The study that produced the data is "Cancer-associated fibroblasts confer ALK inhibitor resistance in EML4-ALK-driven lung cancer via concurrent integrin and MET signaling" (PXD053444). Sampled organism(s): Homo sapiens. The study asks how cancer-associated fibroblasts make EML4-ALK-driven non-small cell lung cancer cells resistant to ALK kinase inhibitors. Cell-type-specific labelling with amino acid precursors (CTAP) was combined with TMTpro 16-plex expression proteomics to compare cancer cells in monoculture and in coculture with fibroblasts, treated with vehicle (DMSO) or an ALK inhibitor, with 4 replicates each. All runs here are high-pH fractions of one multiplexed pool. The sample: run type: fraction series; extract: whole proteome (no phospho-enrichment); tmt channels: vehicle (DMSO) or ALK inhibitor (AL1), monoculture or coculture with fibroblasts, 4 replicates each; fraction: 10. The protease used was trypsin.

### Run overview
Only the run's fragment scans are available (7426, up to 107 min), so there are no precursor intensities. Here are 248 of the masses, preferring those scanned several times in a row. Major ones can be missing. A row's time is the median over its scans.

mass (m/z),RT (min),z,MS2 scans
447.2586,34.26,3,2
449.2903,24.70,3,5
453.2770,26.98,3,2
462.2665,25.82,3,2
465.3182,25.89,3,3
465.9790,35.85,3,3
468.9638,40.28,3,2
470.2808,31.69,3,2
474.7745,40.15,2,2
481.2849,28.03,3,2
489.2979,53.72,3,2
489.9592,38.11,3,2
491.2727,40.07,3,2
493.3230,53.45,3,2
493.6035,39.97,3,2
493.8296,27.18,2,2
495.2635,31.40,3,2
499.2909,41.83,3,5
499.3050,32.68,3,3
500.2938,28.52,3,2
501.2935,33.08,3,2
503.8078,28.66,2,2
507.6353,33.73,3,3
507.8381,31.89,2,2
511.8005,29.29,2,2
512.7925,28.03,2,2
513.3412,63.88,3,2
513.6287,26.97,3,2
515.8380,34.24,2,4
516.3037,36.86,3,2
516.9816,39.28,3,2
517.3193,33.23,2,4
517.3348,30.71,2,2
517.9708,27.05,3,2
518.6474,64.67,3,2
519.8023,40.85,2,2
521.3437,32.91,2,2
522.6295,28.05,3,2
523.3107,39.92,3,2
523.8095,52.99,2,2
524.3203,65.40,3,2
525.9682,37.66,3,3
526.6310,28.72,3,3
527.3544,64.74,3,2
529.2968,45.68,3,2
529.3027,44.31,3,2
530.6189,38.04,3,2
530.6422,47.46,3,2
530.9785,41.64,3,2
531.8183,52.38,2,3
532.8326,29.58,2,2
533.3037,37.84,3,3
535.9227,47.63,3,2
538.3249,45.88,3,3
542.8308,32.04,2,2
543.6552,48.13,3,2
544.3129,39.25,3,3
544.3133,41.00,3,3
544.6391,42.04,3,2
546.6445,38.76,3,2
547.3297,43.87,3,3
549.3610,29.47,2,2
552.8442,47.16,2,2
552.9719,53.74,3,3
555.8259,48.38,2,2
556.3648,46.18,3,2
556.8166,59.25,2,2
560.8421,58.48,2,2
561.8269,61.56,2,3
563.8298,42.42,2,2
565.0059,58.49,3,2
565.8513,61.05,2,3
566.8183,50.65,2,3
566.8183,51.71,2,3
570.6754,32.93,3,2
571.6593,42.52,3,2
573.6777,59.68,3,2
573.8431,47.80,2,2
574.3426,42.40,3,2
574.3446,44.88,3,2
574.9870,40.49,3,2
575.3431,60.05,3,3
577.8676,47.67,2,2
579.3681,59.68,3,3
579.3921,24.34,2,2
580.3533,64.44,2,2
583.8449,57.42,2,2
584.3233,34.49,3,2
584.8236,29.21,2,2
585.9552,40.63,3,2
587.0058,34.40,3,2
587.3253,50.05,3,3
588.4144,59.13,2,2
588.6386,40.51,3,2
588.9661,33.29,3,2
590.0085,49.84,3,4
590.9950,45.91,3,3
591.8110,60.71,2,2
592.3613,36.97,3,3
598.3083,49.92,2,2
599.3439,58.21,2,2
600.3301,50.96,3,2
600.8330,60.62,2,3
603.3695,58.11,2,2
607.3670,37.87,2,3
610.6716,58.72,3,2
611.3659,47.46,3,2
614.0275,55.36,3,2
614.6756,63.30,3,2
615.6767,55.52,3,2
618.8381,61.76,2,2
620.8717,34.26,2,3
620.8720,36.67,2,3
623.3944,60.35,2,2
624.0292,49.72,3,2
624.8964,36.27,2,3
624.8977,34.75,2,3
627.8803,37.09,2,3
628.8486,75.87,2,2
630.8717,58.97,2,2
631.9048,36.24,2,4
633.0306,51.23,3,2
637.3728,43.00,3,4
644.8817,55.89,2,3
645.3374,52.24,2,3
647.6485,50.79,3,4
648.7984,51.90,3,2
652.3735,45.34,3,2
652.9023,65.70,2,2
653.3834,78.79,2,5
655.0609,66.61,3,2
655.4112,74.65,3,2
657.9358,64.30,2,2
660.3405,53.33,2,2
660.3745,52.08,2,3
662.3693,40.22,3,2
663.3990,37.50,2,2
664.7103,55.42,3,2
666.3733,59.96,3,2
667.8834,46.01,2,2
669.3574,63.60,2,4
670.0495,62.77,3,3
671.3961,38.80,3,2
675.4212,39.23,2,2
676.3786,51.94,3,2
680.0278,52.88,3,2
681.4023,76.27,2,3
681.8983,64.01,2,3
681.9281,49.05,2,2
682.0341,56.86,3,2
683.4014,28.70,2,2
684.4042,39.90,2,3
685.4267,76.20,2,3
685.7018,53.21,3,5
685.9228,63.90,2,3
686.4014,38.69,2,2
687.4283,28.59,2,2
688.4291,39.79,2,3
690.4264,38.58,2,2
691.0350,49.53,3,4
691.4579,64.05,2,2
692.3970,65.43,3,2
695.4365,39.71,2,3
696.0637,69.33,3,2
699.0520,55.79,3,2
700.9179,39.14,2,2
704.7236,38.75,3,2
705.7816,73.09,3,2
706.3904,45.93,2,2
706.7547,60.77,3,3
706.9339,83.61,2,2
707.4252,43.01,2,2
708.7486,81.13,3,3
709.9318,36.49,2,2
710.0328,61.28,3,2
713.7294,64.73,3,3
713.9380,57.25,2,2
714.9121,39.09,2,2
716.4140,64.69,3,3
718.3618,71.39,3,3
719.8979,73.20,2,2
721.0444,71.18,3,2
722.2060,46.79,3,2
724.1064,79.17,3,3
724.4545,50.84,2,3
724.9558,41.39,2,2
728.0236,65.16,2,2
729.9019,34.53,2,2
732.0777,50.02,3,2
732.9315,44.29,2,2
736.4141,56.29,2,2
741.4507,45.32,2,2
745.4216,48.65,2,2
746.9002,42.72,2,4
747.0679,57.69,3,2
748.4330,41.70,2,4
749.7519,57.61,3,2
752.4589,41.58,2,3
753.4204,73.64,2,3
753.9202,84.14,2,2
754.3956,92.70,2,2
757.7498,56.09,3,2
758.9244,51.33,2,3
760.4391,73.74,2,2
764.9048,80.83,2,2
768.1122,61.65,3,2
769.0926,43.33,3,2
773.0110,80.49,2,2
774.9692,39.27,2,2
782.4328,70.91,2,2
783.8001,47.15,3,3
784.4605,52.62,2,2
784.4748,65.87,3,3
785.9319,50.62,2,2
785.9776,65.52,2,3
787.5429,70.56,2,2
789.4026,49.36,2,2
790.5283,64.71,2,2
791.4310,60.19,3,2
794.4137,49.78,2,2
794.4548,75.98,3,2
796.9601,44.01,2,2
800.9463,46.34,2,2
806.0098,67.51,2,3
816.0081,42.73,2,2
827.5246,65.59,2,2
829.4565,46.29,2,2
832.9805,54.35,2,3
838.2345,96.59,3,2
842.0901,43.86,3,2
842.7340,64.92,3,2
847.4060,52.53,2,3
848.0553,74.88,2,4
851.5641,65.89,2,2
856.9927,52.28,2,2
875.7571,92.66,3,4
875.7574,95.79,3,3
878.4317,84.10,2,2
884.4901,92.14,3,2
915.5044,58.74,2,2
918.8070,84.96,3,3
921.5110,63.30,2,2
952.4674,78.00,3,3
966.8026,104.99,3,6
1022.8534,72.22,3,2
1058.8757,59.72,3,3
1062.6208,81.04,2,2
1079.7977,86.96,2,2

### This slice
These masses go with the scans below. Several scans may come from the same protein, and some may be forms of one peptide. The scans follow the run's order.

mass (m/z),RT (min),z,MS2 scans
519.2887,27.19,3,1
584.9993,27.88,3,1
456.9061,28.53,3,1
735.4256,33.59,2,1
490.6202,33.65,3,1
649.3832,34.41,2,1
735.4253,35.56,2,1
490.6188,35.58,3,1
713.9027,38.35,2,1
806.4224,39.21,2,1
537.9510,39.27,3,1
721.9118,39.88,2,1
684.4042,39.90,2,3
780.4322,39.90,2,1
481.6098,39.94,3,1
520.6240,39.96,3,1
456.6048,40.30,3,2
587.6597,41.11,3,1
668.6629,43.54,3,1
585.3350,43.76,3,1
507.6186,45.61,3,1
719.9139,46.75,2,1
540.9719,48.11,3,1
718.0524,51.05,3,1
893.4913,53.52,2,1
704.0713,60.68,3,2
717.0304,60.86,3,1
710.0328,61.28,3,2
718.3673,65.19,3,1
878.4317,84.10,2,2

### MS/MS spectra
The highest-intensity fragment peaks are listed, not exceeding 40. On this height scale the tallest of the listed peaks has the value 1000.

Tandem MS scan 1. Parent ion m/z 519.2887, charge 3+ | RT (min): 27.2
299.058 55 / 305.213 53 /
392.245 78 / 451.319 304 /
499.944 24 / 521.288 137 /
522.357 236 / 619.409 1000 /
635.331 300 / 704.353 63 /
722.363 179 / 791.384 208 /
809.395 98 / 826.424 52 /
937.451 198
Peptide matches: {"[TMTpro]-SENSSQPAK[TMTpro]": "99%"}
What each peak is: 619.409 y3, 451.319 y1, 635.331 b3, 522.357 y2, 791.384 b5-H2O, 937.451 b6, 722.363 b4, 521.288 b2, 809.395 b5, 392.245 b1, 704.353 b4-H2O, 305.213 whole tag

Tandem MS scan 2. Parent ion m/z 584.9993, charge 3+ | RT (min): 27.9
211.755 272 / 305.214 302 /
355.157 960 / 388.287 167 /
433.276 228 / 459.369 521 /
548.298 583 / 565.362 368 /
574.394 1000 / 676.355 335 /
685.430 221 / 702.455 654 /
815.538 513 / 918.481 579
Peptide matches: {"[TMTpro]-QDGAIENRNK[TMTpro]": "90%"}
What each peak is: 548.298 b2, 918.481 b6, 565.362 y2, 676.355 b4, 305.214 whole tag, 433.276 b1

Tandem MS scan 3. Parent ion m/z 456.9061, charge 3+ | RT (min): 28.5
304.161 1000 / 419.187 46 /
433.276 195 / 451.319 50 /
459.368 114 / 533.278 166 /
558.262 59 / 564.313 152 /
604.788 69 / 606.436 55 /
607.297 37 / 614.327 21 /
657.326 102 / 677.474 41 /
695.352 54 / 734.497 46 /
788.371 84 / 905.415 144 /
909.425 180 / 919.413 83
Peptide matches: {"[TMTpro]-QMMVRDER": "99%"}
What each peak is: 304.161 y2, 433.276 b1, 533.278 b6 2+, 564.313 b2, 657.326 y5-NH3, 788.371 y6-NH3, 919.413 y7-NH3, 558.262 y4-NH3, 695.352 b3, 419.187 y3

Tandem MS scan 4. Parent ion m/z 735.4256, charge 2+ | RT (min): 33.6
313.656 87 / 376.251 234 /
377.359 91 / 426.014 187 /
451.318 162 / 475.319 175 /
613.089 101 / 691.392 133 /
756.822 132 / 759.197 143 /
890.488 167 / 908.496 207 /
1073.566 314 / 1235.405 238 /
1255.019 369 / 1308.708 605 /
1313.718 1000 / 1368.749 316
Peptide matches: {"[TMTpro]-AVSEAQEK[TMTpro]": "99%"}
What each peak is: 376.251 b1, 908.496 y5, 475.319 b2, 890.488 b6, 451.318 y1, 691.392 b4

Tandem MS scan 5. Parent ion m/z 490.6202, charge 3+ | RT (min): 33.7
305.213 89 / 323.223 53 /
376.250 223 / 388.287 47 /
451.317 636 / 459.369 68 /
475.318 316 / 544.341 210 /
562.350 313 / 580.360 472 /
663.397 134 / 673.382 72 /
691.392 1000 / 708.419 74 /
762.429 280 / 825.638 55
Same neutral mass as scan 4, at another charge and at about the same time. The peaks in common include scan 4's b1, b2, b4 and y1.
Peptide matches: {"[TMTpro]-AVSEAQEK[TMTpro]": "99%"}
What each peak is: 691.392 b4, 451.317 y1, 580.360 y2, 475.318 b2, 562.350 b3, 762.429 b5, 376.250 b1, 544.341 b3-H2O, 663.397 a4, 305.213 whole tag, 708.419 y3, 673.382 b4-H2O

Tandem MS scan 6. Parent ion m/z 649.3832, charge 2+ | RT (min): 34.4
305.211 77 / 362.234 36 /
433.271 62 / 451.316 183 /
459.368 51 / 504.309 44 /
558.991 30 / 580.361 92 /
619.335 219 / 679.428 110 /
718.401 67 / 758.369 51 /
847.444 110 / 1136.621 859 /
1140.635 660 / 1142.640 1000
Peptide matches: {"[TMTpro]-GAADVEK[TMTpro]": "99%"}
What each peak is: 619.335 b4, 451.316 y1, 847.444 b6, 679.428 y3, 580.361 y2, 305.211 whole tag, 718.401 b5, 433.271 b2, 504.309 b3, 362.234 b1

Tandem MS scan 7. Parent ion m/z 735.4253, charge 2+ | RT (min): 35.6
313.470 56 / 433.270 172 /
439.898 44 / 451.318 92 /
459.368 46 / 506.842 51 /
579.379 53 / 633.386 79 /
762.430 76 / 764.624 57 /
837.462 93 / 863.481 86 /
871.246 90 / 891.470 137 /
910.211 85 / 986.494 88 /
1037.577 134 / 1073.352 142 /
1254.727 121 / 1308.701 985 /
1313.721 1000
Peptide matches: {"[TMTpro]-QSLEEQK[TMTpro]": "98%"}
What each peak is: 433.270 b1, 891.470 b5, 1037.577 y6, 837.462 y4, 451.318 y1, 863.481 a5, 633.386 b3, 762.430 b4, 579.379 y2

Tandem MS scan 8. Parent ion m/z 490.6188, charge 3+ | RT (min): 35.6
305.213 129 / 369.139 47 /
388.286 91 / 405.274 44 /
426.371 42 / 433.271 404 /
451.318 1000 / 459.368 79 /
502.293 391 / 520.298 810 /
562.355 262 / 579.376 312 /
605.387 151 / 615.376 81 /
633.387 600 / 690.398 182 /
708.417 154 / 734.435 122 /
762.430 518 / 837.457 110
The same neutral mass as scan 7, at another charge and at about the same time. The peaks in common include that scan's b1, b3, b4, y1, y2 and y4.
Peptide matches: {"[TMTpro]-QSLEEQK[TMTpro]": "99%"}
What each peak is: 451.318 y1, 520.298 b2, 633.387 b3, 762.430 b4, 433.271 b1, 502.293 b2-H2O, 579.376 y2, 562.355 y2-NH3, 708.417 y3, 605.387 a3, 305.213 whole tag, 734.435 a4, 837.457 y4, 615.376 b3-H2O, 405.274 a1

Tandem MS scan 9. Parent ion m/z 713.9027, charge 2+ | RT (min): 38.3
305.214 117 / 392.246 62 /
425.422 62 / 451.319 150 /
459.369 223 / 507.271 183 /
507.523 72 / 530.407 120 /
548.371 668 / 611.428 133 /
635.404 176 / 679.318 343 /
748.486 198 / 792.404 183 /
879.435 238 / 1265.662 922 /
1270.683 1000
Peptide matches: {"[TMTpro]-SN[Deamidated]GDLSPK[TMTpro]": "99%"}
What each peak is: 548.371 y2, 679.318 b4, 879.435 b6, 748.486 y4, 507.271 b2, 792.404 b5, 635.404 y3, 451.319 y1, 305.214 whole tag, 392.246 b1

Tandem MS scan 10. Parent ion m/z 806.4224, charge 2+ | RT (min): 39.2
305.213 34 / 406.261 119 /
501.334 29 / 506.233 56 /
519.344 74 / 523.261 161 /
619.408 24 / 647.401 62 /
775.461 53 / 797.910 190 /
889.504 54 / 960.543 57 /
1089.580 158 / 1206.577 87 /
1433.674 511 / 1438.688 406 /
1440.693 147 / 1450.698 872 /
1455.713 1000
Peptide matches: {"[TMTpro]-TLQQNAESRFN": "99%"}
What each peak is: 797.910 parent-NH3 2+, 523.261 y4, 1089.580 b7, 406.261 b1, 1206.577 y10, 519.344 b2, 647.401 b3, 960.543 b6, 506.233 y4-NH3, 889.504 b5, 775.461 b4, 305.213 whole tag, 501.334 b2-H2O, 619.408 a3

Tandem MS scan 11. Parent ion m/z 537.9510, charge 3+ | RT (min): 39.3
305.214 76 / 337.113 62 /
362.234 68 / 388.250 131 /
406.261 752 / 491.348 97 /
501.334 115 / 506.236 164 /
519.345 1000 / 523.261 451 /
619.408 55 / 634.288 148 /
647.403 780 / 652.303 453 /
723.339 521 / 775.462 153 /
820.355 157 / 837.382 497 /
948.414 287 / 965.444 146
The same neutral mass as scan 10, in a different charge state and at about the same time. The peaks in common include scan 10's b1, b2, b3, b4 and y4.
Peptide matches: {"[TMTpro]-TLQQNAESRFN": "99%"}
What each peak is: 519.345 b2, 647.403 b3, 406.261 b1, 723.339 y6, 837.382 y7, 652.303 y5, 523.261 y4, 948.414 y8-NH3, 506.236 y4-NH3, 820.355 y7-NH3, 775.462 b4, 634.288 y5-H2O, 965.444 y8, 501.334 b2-H2O, 491.348 a2, 305.214 whole tag, 619.408 a3

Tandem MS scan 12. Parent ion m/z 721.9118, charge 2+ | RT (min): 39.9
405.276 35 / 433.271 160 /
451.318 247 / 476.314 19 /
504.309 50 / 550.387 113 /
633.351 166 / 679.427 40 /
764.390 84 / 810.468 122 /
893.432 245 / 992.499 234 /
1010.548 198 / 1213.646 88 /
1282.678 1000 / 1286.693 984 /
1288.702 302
Peptide matches: {"[TMTpro]-QAEMEVK[TMTpro]": "99%"}
What each peak is: 451.318 y1, 893.432 b5, 992.499 b6, 1010.548 y6, 633.351 b3, 433.271 b1, 810.468 y4, 550.387 y2, 764.390 b4, 504.309 b2, 679.427 y3, 405.276 a1, 476.314 a2

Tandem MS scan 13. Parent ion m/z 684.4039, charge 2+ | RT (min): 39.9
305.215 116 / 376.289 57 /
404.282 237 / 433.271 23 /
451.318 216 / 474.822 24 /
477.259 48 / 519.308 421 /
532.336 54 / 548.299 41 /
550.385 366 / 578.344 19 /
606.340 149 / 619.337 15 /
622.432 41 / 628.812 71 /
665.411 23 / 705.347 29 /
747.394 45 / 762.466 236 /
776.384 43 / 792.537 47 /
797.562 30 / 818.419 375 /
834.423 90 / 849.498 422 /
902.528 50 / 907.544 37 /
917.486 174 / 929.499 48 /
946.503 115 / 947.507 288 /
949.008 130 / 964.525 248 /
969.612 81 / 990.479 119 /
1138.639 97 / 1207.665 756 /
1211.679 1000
Peptide matches: {"[TMTpro]-VDSPDVK[TMTpro]": "99%"}
What each peak is: 849.498 y5, 519.308 b2, 818.419 b5, 550.385 y2, 964.525 y6, 404.282 b1, 762.466 y4, 451.318 y1, 917.486 b6, 606.340 b3, 305.215 whole tag, 376.289 a1, 665.411 y3, 578.344 a3

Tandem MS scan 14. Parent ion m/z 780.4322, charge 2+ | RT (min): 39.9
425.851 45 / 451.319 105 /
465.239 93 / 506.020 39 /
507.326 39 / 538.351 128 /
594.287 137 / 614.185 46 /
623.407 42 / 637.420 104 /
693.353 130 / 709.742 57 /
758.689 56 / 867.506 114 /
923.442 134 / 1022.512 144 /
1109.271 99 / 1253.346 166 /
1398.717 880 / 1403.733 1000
Peptide matches: {"[TMTpro]-C[Carbamidomethyl]EVTEVSK[TMTpro]": "99%"}
What each peak is: 1022.512 b6, 594.287 b2, 923.442 b5, 693.353 b3, 538.351 y2, 867.506 y5, 451.319 y1, 637.420 y3, 465.239 b1

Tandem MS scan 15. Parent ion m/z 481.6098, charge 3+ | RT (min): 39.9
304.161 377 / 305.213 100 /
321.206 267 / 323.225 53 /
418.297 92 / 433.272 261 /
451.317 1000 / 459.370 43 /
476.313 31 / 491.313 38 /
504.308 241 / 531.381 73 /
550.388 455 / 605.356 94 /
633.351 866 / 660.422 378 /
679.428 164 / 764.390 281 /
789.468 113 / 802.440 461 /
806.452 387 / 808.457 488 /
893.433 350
Same neutral mass as scan 12, in a different charge state and at about the same time. The peaks in common include scan 12's b1, b2, b3, b4, b5, y1, y2 and y3.
Peptide matches: {"[TMTpro]-QAEMEVK[TMTpro]": "99%"}
What each peak is: 451.317 y1, 633.351 b3, 550.388 y2, 893.433 b5, 764.390 b4, 433.272 b1, 504.308 b2, 679.428 y3, 305.213 whole tag, 605.356 a3, 476.313 a2

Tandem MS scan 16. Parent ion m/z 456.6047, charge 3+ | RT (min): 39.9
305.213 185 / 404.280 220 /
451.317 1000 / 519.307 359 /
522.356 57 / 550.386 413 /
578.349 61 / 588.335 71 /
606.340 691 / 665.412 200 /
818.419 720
Same neutral mass as scan 13, at another charge and at about the same time. The peaks in common include scan 13's b1, b2, b3, b5, y1, y2 and y3.
Peptide matches: {"[TMTpro]-VDSPDVK[TMTpro]": "99%"}
What each peak is: 451.317 y1, 818.419 b5, 606.340 b3, 550.386 y2, 519.307 b2, 404.280 b1, 665.412 y3, 305.213 whole tag, 588.335 b3-H2O, 578.349 a3

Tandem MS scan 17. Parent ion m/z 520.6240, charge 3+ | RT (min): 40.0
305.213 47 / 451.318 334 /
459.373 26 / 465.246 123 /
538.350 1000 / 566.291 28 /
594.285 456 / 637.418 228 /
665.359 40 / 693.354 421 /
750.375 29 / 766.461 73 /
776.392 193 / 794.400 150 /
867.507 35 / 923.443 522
The same neutral mass as scan 14, at another charge and at about the same time. Recurring here: scan 14's b1, b2, b3, b5, y1, y2, y3 and y5.
Peptide matches: {"[TMTpro]-C[Carbamidomethyl]EVTEVSK[TMTpro]": "99%"}
What each peak is: 538.350 y2, 923.443 b5, 594.285 b2, 693.354 b3, 451.318 y1, 637.418 y3, 776.392 b4-H2O, 794.400 b4, 465.246 b1, 766.461 y4, 305.213 whole tag, 665.359 a3, 867.507 y5, 566.291 a2

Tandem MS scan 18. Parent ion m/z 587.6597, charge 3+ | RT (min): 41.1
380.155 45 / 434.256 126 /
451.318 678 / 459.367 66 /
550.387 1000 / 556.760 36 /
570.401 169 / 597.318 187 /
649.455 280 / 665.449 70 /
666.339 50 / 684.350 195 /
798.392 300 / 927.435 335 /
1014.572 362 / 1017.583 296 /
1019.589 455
Peptide matches: {"[TMTpro]-EYSNENAVVK[TMTpro]": "99%"}
What each peak is: 550.387 y2, 451.318 y1, 927.435 b5, 798.392 b4, 649.455 y3, 684.350 b3, 597.318 b2, 434.256 b1, 666.339 b3-H2O

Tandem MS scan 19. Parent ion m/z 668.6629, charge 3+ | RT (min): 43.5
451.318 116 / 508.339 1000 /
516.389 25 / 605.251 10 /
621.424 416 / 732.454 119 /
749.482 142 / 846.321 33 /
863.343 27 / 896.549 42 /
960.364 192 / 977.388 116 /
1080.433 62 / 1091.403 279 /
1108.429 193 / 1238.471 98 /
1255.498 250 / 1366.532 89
Peptide matches: {"QSSSSRDDNMFQIGK[TMTpro]": "99%"}
What each peak is: 508.339 y2, 621.424 y3, 1091.403 b10-NH3, 1255.498 b11, 1108.429 b10, 960.364 b9-NH3, 749.482 y4, 732.454 y4-NH3, 451.318 y1, 977.388 b9, 1238.471 b11-NH3, 1366.532 b12-NH3, 1080.433 a10, 896.549 y5, 846.321 b8-NH3, 863.343 b8

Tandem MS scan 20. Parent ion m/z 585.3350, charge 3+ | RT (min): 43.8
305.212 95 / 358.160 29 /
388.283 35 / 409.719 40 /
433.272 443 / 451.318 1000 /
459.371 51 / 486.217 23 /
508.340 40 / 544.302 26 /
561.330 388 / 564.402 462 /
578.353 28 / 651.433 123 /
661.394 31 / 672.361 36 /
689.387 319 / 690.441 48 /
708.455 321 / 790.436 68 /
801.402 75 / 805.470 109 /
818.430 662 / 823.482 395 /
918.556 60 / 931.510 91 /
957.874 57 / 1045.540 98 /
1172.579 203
Peptide matches: {"[TMTpro]-QQQELDGSLK[TMTpro]": "99%"}
What each peak is: 451.318 y1, 818.430 b4, 564.402 y2, 433.272 b1, 823.482 y5, 561.330 b2, 708.455 y4, 689.387 b3, 1172.579 b8-H2O, 651.433 y3, 805.470 y5-H2O, 305.212 whole tag, 931.510 b5, 801.402 b4-NH3, 790.436 a4, 918.556 y6-H2O, 690.441 y4-H2O, 672.361 b3-NH3, 661.394 a3, 358.160 int(ELD), 544.302 b2-NH3, 486.217 int(QELD)

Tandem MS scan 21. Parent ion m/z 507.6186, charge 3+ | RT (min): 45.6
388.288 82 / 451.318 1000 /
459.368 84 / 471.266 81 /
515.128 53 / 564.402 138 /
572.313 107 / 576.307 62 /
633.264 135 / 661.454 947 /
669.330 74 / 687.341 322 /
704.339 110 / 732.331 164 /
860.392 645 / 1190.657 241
Peptide matches: {"[Acetyl]-MDTSRVQPIK[TMTpro]": "99%"}
What each peak is: 451.318 y1, 661.454 y3, 860.392 b7, 732.331 b6, 564.402 y2, 633.264 b5, 704.339 a6, 471.266 int(SRVQ)

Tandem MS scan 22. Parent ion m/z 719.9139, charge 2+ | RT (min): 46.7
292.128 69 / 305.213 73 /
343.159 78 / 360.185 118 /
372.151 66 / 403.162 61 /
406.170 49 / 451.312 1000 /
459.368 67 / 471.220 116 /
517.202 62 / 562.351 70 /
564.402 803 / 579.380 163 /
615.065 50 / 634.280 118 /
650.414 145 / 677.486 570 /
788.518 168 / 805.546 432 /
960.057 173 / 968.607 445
Peptide matches: {"VENQYQLLK[TMTpro]": "99%"}
What each peak is: 564.402 y2, 677.486 y3, 968.607 y5, 805.546 y4, 788.518 y4-NH3, 634.280 b5, 471.220 b4, 343.159 b3, 305.213 whole tag, 292.128 int(QY), 372.151 int(ENQ), 406.170 int(NQY)

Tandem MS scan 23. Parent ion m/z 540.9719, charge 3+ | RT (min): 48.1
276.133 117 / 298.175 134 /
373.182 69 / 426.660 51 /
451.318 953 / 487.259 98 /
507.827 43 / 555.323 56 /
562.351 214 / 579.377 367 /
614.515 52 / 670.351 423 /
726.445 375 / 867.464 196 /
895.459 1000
Peptide matches: {"[Acetyl]-AALTRDPQFQK[TMTpro]": "99%"}
What each peak is: 895.459 b8, 451.318 y1, 670.351 b6, 726.445 y3, 579.377 y2, 562.351 y2-NH3, 867.464 a8, 298.175 b3, 276.133 int(QF), 373.182 int(TRD), 555.323 b5

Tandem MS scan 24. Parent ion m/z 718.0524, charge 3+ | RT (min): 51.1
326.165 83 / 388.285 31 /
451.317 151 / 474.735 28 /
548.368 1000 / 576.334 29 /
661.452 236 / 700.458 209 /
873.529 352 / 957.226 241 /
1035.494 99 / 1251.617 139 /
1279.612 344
Peptide matches: {"[TMTpro]-RDENESPFPDIPK[TMTpro]": "99%"}
What each peak is: 548.368 y2, 873.529 y5, 1279.612 b8, 661.452 y3, 451.317 y1, 1251.617 a8, 1035.494 b6, 576.334 b2, 474.735 b5 2+

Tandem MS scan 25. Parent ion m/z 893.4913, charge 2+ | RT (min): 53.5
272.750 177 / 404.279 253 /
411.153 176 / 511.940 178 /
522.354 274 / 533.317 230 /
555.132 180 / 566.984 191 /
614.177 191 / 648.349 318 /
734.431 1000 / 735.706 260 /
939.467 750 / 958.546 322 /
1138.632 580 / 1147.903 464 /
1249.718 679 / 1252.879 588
Peptide matches: {"[TMTpro]-VEDYQLPDAK[TMTpro]": "90%"}
What each peak is: 734.431 y4, 939.467 b5, 1138.632 y7, 958.546 y6-NH3, 648.349 b3, 522.354 y2, 404.279 b1, 533.317 b2

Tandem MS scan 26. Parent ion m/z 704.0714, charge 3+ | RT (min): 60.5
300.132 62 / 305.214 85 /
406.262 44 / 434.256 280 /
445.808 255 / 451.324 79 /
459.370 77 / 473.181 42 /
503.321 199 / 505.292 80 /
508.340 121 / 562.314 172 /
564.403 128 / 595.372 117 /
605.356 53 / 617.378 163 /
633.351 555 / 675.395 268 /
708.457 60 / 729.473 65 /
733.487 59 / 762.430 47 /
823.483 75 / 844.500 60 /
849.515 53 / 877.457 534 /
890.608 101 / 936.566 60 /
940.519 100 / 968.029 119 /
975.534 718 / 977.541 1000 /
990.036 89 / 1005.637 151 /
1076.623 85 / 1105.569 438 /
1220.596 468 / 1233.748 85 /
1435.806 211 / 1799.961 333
Peptide matches: {"[TMTpro]-EQISDIDDAVRK[TMTpro]L": "99%"}
What each peak is: 877.457 b5, 1220.596 b8, 1105.569 b7, 434.256 b1, 675.395 b3, 445.808 y5 2+, 1435.806 y10, 503.321 y6 2+, 562.314 b2, 617.378 y8 2+, 1005.637 y6, 564.403 y2, 890.608 y5, 1233.748 y8, 305.214 whole tag, 762.430 b4, 406.262 a1

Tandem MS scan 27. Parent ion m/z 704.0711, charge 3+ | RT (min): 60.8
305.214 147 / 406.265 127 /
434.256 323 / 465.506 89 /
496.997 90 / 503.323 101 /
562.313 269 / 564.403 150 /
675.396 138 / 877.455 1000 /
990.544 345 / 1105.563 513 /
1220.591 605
Same precursor as scan 26 and at about the same time. Shared peaks include that scan's b1, b2, b3, b5, b7, b8, y2 and y6 2+.
Peptide matches: {"[TMTpro]-EQISDIDDAVRK[TMTpro]L": "99%"}
What each peak is: 877.455 b5, 1220.591 b8, 1105.563 b7, 990.544 b6, 434.256 b1, 562.313 b2, 564.403 y2, 305.214 whole tag, 675.396 b3, 503.323 y6 2+

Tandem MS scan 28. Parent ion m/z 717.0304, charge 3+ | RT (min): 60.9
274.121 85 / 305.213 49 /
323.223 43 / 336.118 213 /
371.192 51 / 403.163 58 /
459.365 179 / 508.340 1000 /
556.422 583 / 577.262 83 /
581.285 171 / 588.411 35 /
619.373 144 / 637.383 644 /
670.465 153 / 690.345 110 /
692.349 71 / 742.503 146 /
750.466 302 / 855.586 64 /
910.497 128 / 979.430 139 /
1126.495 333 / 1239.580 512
Peptide matches: {"C[Carbamidomethyl]GILHPGEDFLC[Carbamidomethyl]LEGK[TMTpro]": "65%", "C[Carbamidomethyl]GIIHPGEDFLC[Carbamidomethyl]LEGK[TMTpro]": "25%"}
Leucine and isoleucine cannot be told apart here.
What each peak is, taking the likeliest candidate: 508.340 y2, 637.383 y3, 1239.580 b11, 1126.495 b10, 750.466 y4, 581.285 b5, 619.373 y3-H2O, 979.430 b9, 910.497 y5, 274.121 int(LC[Carbamidomethyl]), 403.163 int(C[Carbamidomethyl]LE), 305.213 whole tag

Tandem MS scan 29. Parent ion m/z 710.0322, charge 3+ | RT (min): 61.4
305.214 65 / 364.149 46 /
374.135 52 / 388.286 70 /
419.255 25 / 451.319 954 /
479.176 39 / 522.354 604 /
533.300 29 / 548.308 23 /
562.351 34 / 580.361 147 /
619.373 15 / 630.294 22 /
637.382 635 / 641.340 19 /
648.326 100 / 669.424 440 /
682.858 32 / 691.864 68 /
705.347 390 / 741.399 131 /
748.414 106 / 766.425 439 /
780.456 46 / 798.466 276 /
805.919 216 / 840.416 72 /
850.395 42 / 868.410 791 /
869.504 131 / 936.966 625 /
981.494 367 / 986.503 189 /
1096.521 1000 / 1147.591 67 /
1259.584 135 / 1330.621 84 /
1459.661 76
Peptide matches: {"[TMTpro]-NNDGYIDYAEFAK[TMTpro]": "99%"}
What each peak is: 1096.521 b7, 451.319 y1, 868.410 b5, 522.354 y2, 669.424 y3, 705.347 b4, 981.494 b6, 798.466 y4, 1259.584 b8, 869.504 y5, 648.326 b3, 1330.621 b9, 1459.661 b10, 840.416 a5, 1147.591 y7, 305.214 whole tag, 780.456 y4-H2O, 364.149 int(YAE), 850.395 b5-H2O, 479.176 int(DYAE), 533.300 b2, 419.255 b1

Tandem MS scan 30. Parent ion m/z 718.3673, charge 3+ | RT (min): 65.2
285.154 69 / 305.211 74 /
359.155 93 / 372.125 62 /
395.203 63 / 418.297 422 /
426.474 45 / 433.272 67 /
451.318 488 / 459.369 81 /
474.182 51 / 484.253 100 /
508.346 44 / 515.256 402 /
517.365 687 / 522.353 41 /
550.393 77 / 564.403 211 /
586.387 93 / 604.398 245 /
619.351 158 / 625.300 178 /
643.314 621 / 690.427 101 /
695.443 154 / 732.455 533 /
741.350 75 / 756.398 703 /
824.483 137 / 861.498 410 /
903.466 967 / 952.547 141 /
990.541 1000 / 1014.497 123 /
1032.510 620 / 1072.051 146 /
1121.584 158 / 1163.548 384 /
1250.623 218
Peptide matches: {"[TMTpro]-LVSQEEMEFIQRGGPE": "99%"}
What each peak is: 990.541 b6, 903.466 y8, 756.398 y7, 517.365 b2, 643.314 y6, 1032.510 y9, 732.455 b4, 418.297 b1, 861.498 b5, 515.256 y5, 1163.548 y10, 604.398 b3, 1250.623 b8, 625.300 y6-H2O, 1121.584 b7, 1014.497 y9-H2O, 586.387 b3-H2O, 359.155 y4, 305.211 whole tag, 474.182 int(SQEE)

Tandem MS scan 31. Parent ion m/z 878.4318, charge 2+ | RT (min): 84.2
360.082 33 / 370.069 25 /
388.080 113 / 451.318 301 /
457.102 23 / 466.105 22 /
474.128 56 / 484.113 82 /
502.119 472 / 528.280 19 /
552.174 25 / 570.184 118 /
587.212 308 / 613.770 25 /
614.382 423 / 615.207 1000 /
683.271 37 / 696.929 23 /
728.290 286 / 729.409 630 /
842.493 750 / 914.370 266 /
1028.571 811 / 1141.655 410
Peptide matches: none found

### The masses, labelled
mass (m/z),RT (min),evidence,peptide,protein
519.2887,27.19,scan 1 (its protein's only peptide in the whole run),[TMTpro]-SENSSQPAK[TMTpro],NOP2 (rests on one peptide)
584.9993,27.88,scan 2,[TMTpro]-QDGAIENRNK[TMTpro],ATP2B1
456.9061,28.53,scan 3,[TMTpro]-QMMVRDER,CALU
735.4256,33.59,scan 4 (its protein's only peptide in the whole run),[TMTpro]-AVSEAQEK[TMTpro],PKN1 (rests on one peptide)
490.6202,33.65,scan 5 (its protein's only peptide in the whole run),[TMTpro]-AVSEAQEK[TMTpro],PKN1 (rests on one peptide)
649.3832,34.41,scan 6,[TMTpro]-GAADVEK[TMTpro],CHD4
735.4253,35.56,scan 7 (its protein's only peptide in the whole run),[TMTpro]-QSLEEQK[TMTpro],SMC1A (rests on one peptide)
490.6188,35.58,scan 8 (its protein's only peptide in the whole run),[TMTpro]-QSLEEQK[TMTpro],SMC1A (rests on one peptide)
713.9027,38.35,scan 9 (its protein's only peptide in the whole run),[TMTpro]-SN[Deamidated]GDLSPK[TMTpro],MARCKSL1 (rests on one peptide)
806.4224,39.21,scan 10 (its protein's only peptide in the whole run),[TMTpro]-TLQQNAESRFN,BAG2 (rests on one peptide)
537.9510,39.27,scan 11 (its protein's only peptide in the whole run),[TMTpro]-TLQQNAESRFN,BAG2 (rests on one peptide)
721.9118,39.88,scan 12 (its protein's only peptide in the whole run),[TMTpro]-QAEMEVK[TMTpro],UBXN4 (rests on one peptide)
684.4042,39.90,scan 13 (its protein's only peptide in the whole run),[TMTpro]-VDSPDVK[TMTpro],HDGFL2 (rests on one peptide)
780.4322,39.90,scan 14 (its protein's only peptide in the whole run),[TMTpro]-C[Carbamidomethyl]EVTEVSK[TMTpro],AHSA1 (rests on one peptide)
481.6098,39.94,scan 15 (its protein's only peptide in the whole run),[TMTpro]-QAEMEVK[TMTpro],UBXN4 (rests on one peptide)
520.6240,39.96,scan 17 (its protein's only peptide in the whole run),[TMTpro]-C[Carbamidomethyl]EVTEVSK[TMTpro],AHSA1 (rests on one peptide)
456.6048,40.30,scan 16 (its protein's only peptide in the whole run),[TMTpro]-VDSPDVK[TMTpro],HDGFL2 (rests on one peptide)
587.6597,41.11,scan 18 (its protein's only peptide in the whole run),[TMTpro]-EYSNENAVVK[TMTpro],RIPK1 (rests on one peptide)
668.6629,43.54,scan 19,QSSSSRDDNMFQIGK[TMTpro],SUB1
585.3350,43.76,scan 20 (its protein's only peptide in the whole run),[TMTpro]-QQQELDGSLK[TMTpro],SLK (rests on one peptide)
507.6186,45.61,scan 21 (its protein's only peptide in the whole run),[Acetyl]-MDTSRVQPIK[TMTpro],RPS28 (rests on one peptide)
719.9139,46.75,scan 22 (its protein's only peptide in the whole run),VENQYQLLK[TMTpro],IKBIP (rests on one peptide)
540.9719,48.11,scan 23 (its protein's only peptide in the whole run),[Acetyl]-AALTRDPQFQK[TMTpro],GPI (rests on one peptide)
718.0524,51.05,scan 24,[TMTpro]-RDENESPFPDIPK[TMTpro],PARP4
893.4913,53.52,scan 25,[TMTpro]-VEDYQLPDAK[TMTpro],PARP4
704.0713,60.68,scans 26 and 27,[TMTpro]-EQISDIDDAVRK[TMTpro]L,SUB1
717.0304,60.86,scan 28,C[Carbamidomethyl]GILHPGEDFLC[Carbamidomethyl]LEGK[TMTpro] (I or L uncertain),ATP2B1 (or a close relative)
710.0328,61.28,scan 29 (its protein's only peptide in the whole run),[TMTpro]-NNDGYIDYAEFAK[TMTpro],MCFD2 (rests on one peptide)
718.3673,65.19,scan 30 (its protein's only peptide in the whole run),[TMTpro]-LVSQEEMEFIQRGGPE,KGD4 (rests on one peptide)
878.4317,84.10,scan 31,unknown,-

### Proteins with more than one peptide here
- Scans 2 and 28: 2 peptides of Plasma membrane calcium-transporting ATPase 1 (ATP2B1, P20020). These scans cover residues 313-322 and 722-737 of its 1220 residues. 1 of the peptides could also come from a close relative.
- Scans 19, 26 and 27: 2 peptides of Activated RNA polymerase II transcriptional coactivator p15 (SUB1, P53999). These scans cover residues 54-68 and 115-127 of its 127 residues.
- Scans 24 and 25: 2 peptides of Protein mono-ADP-ribosyltransferase PARP4 (PARP4, Q9UKK3). These scans cover residues 595-604 and 1181-1193 of its 1724 residues.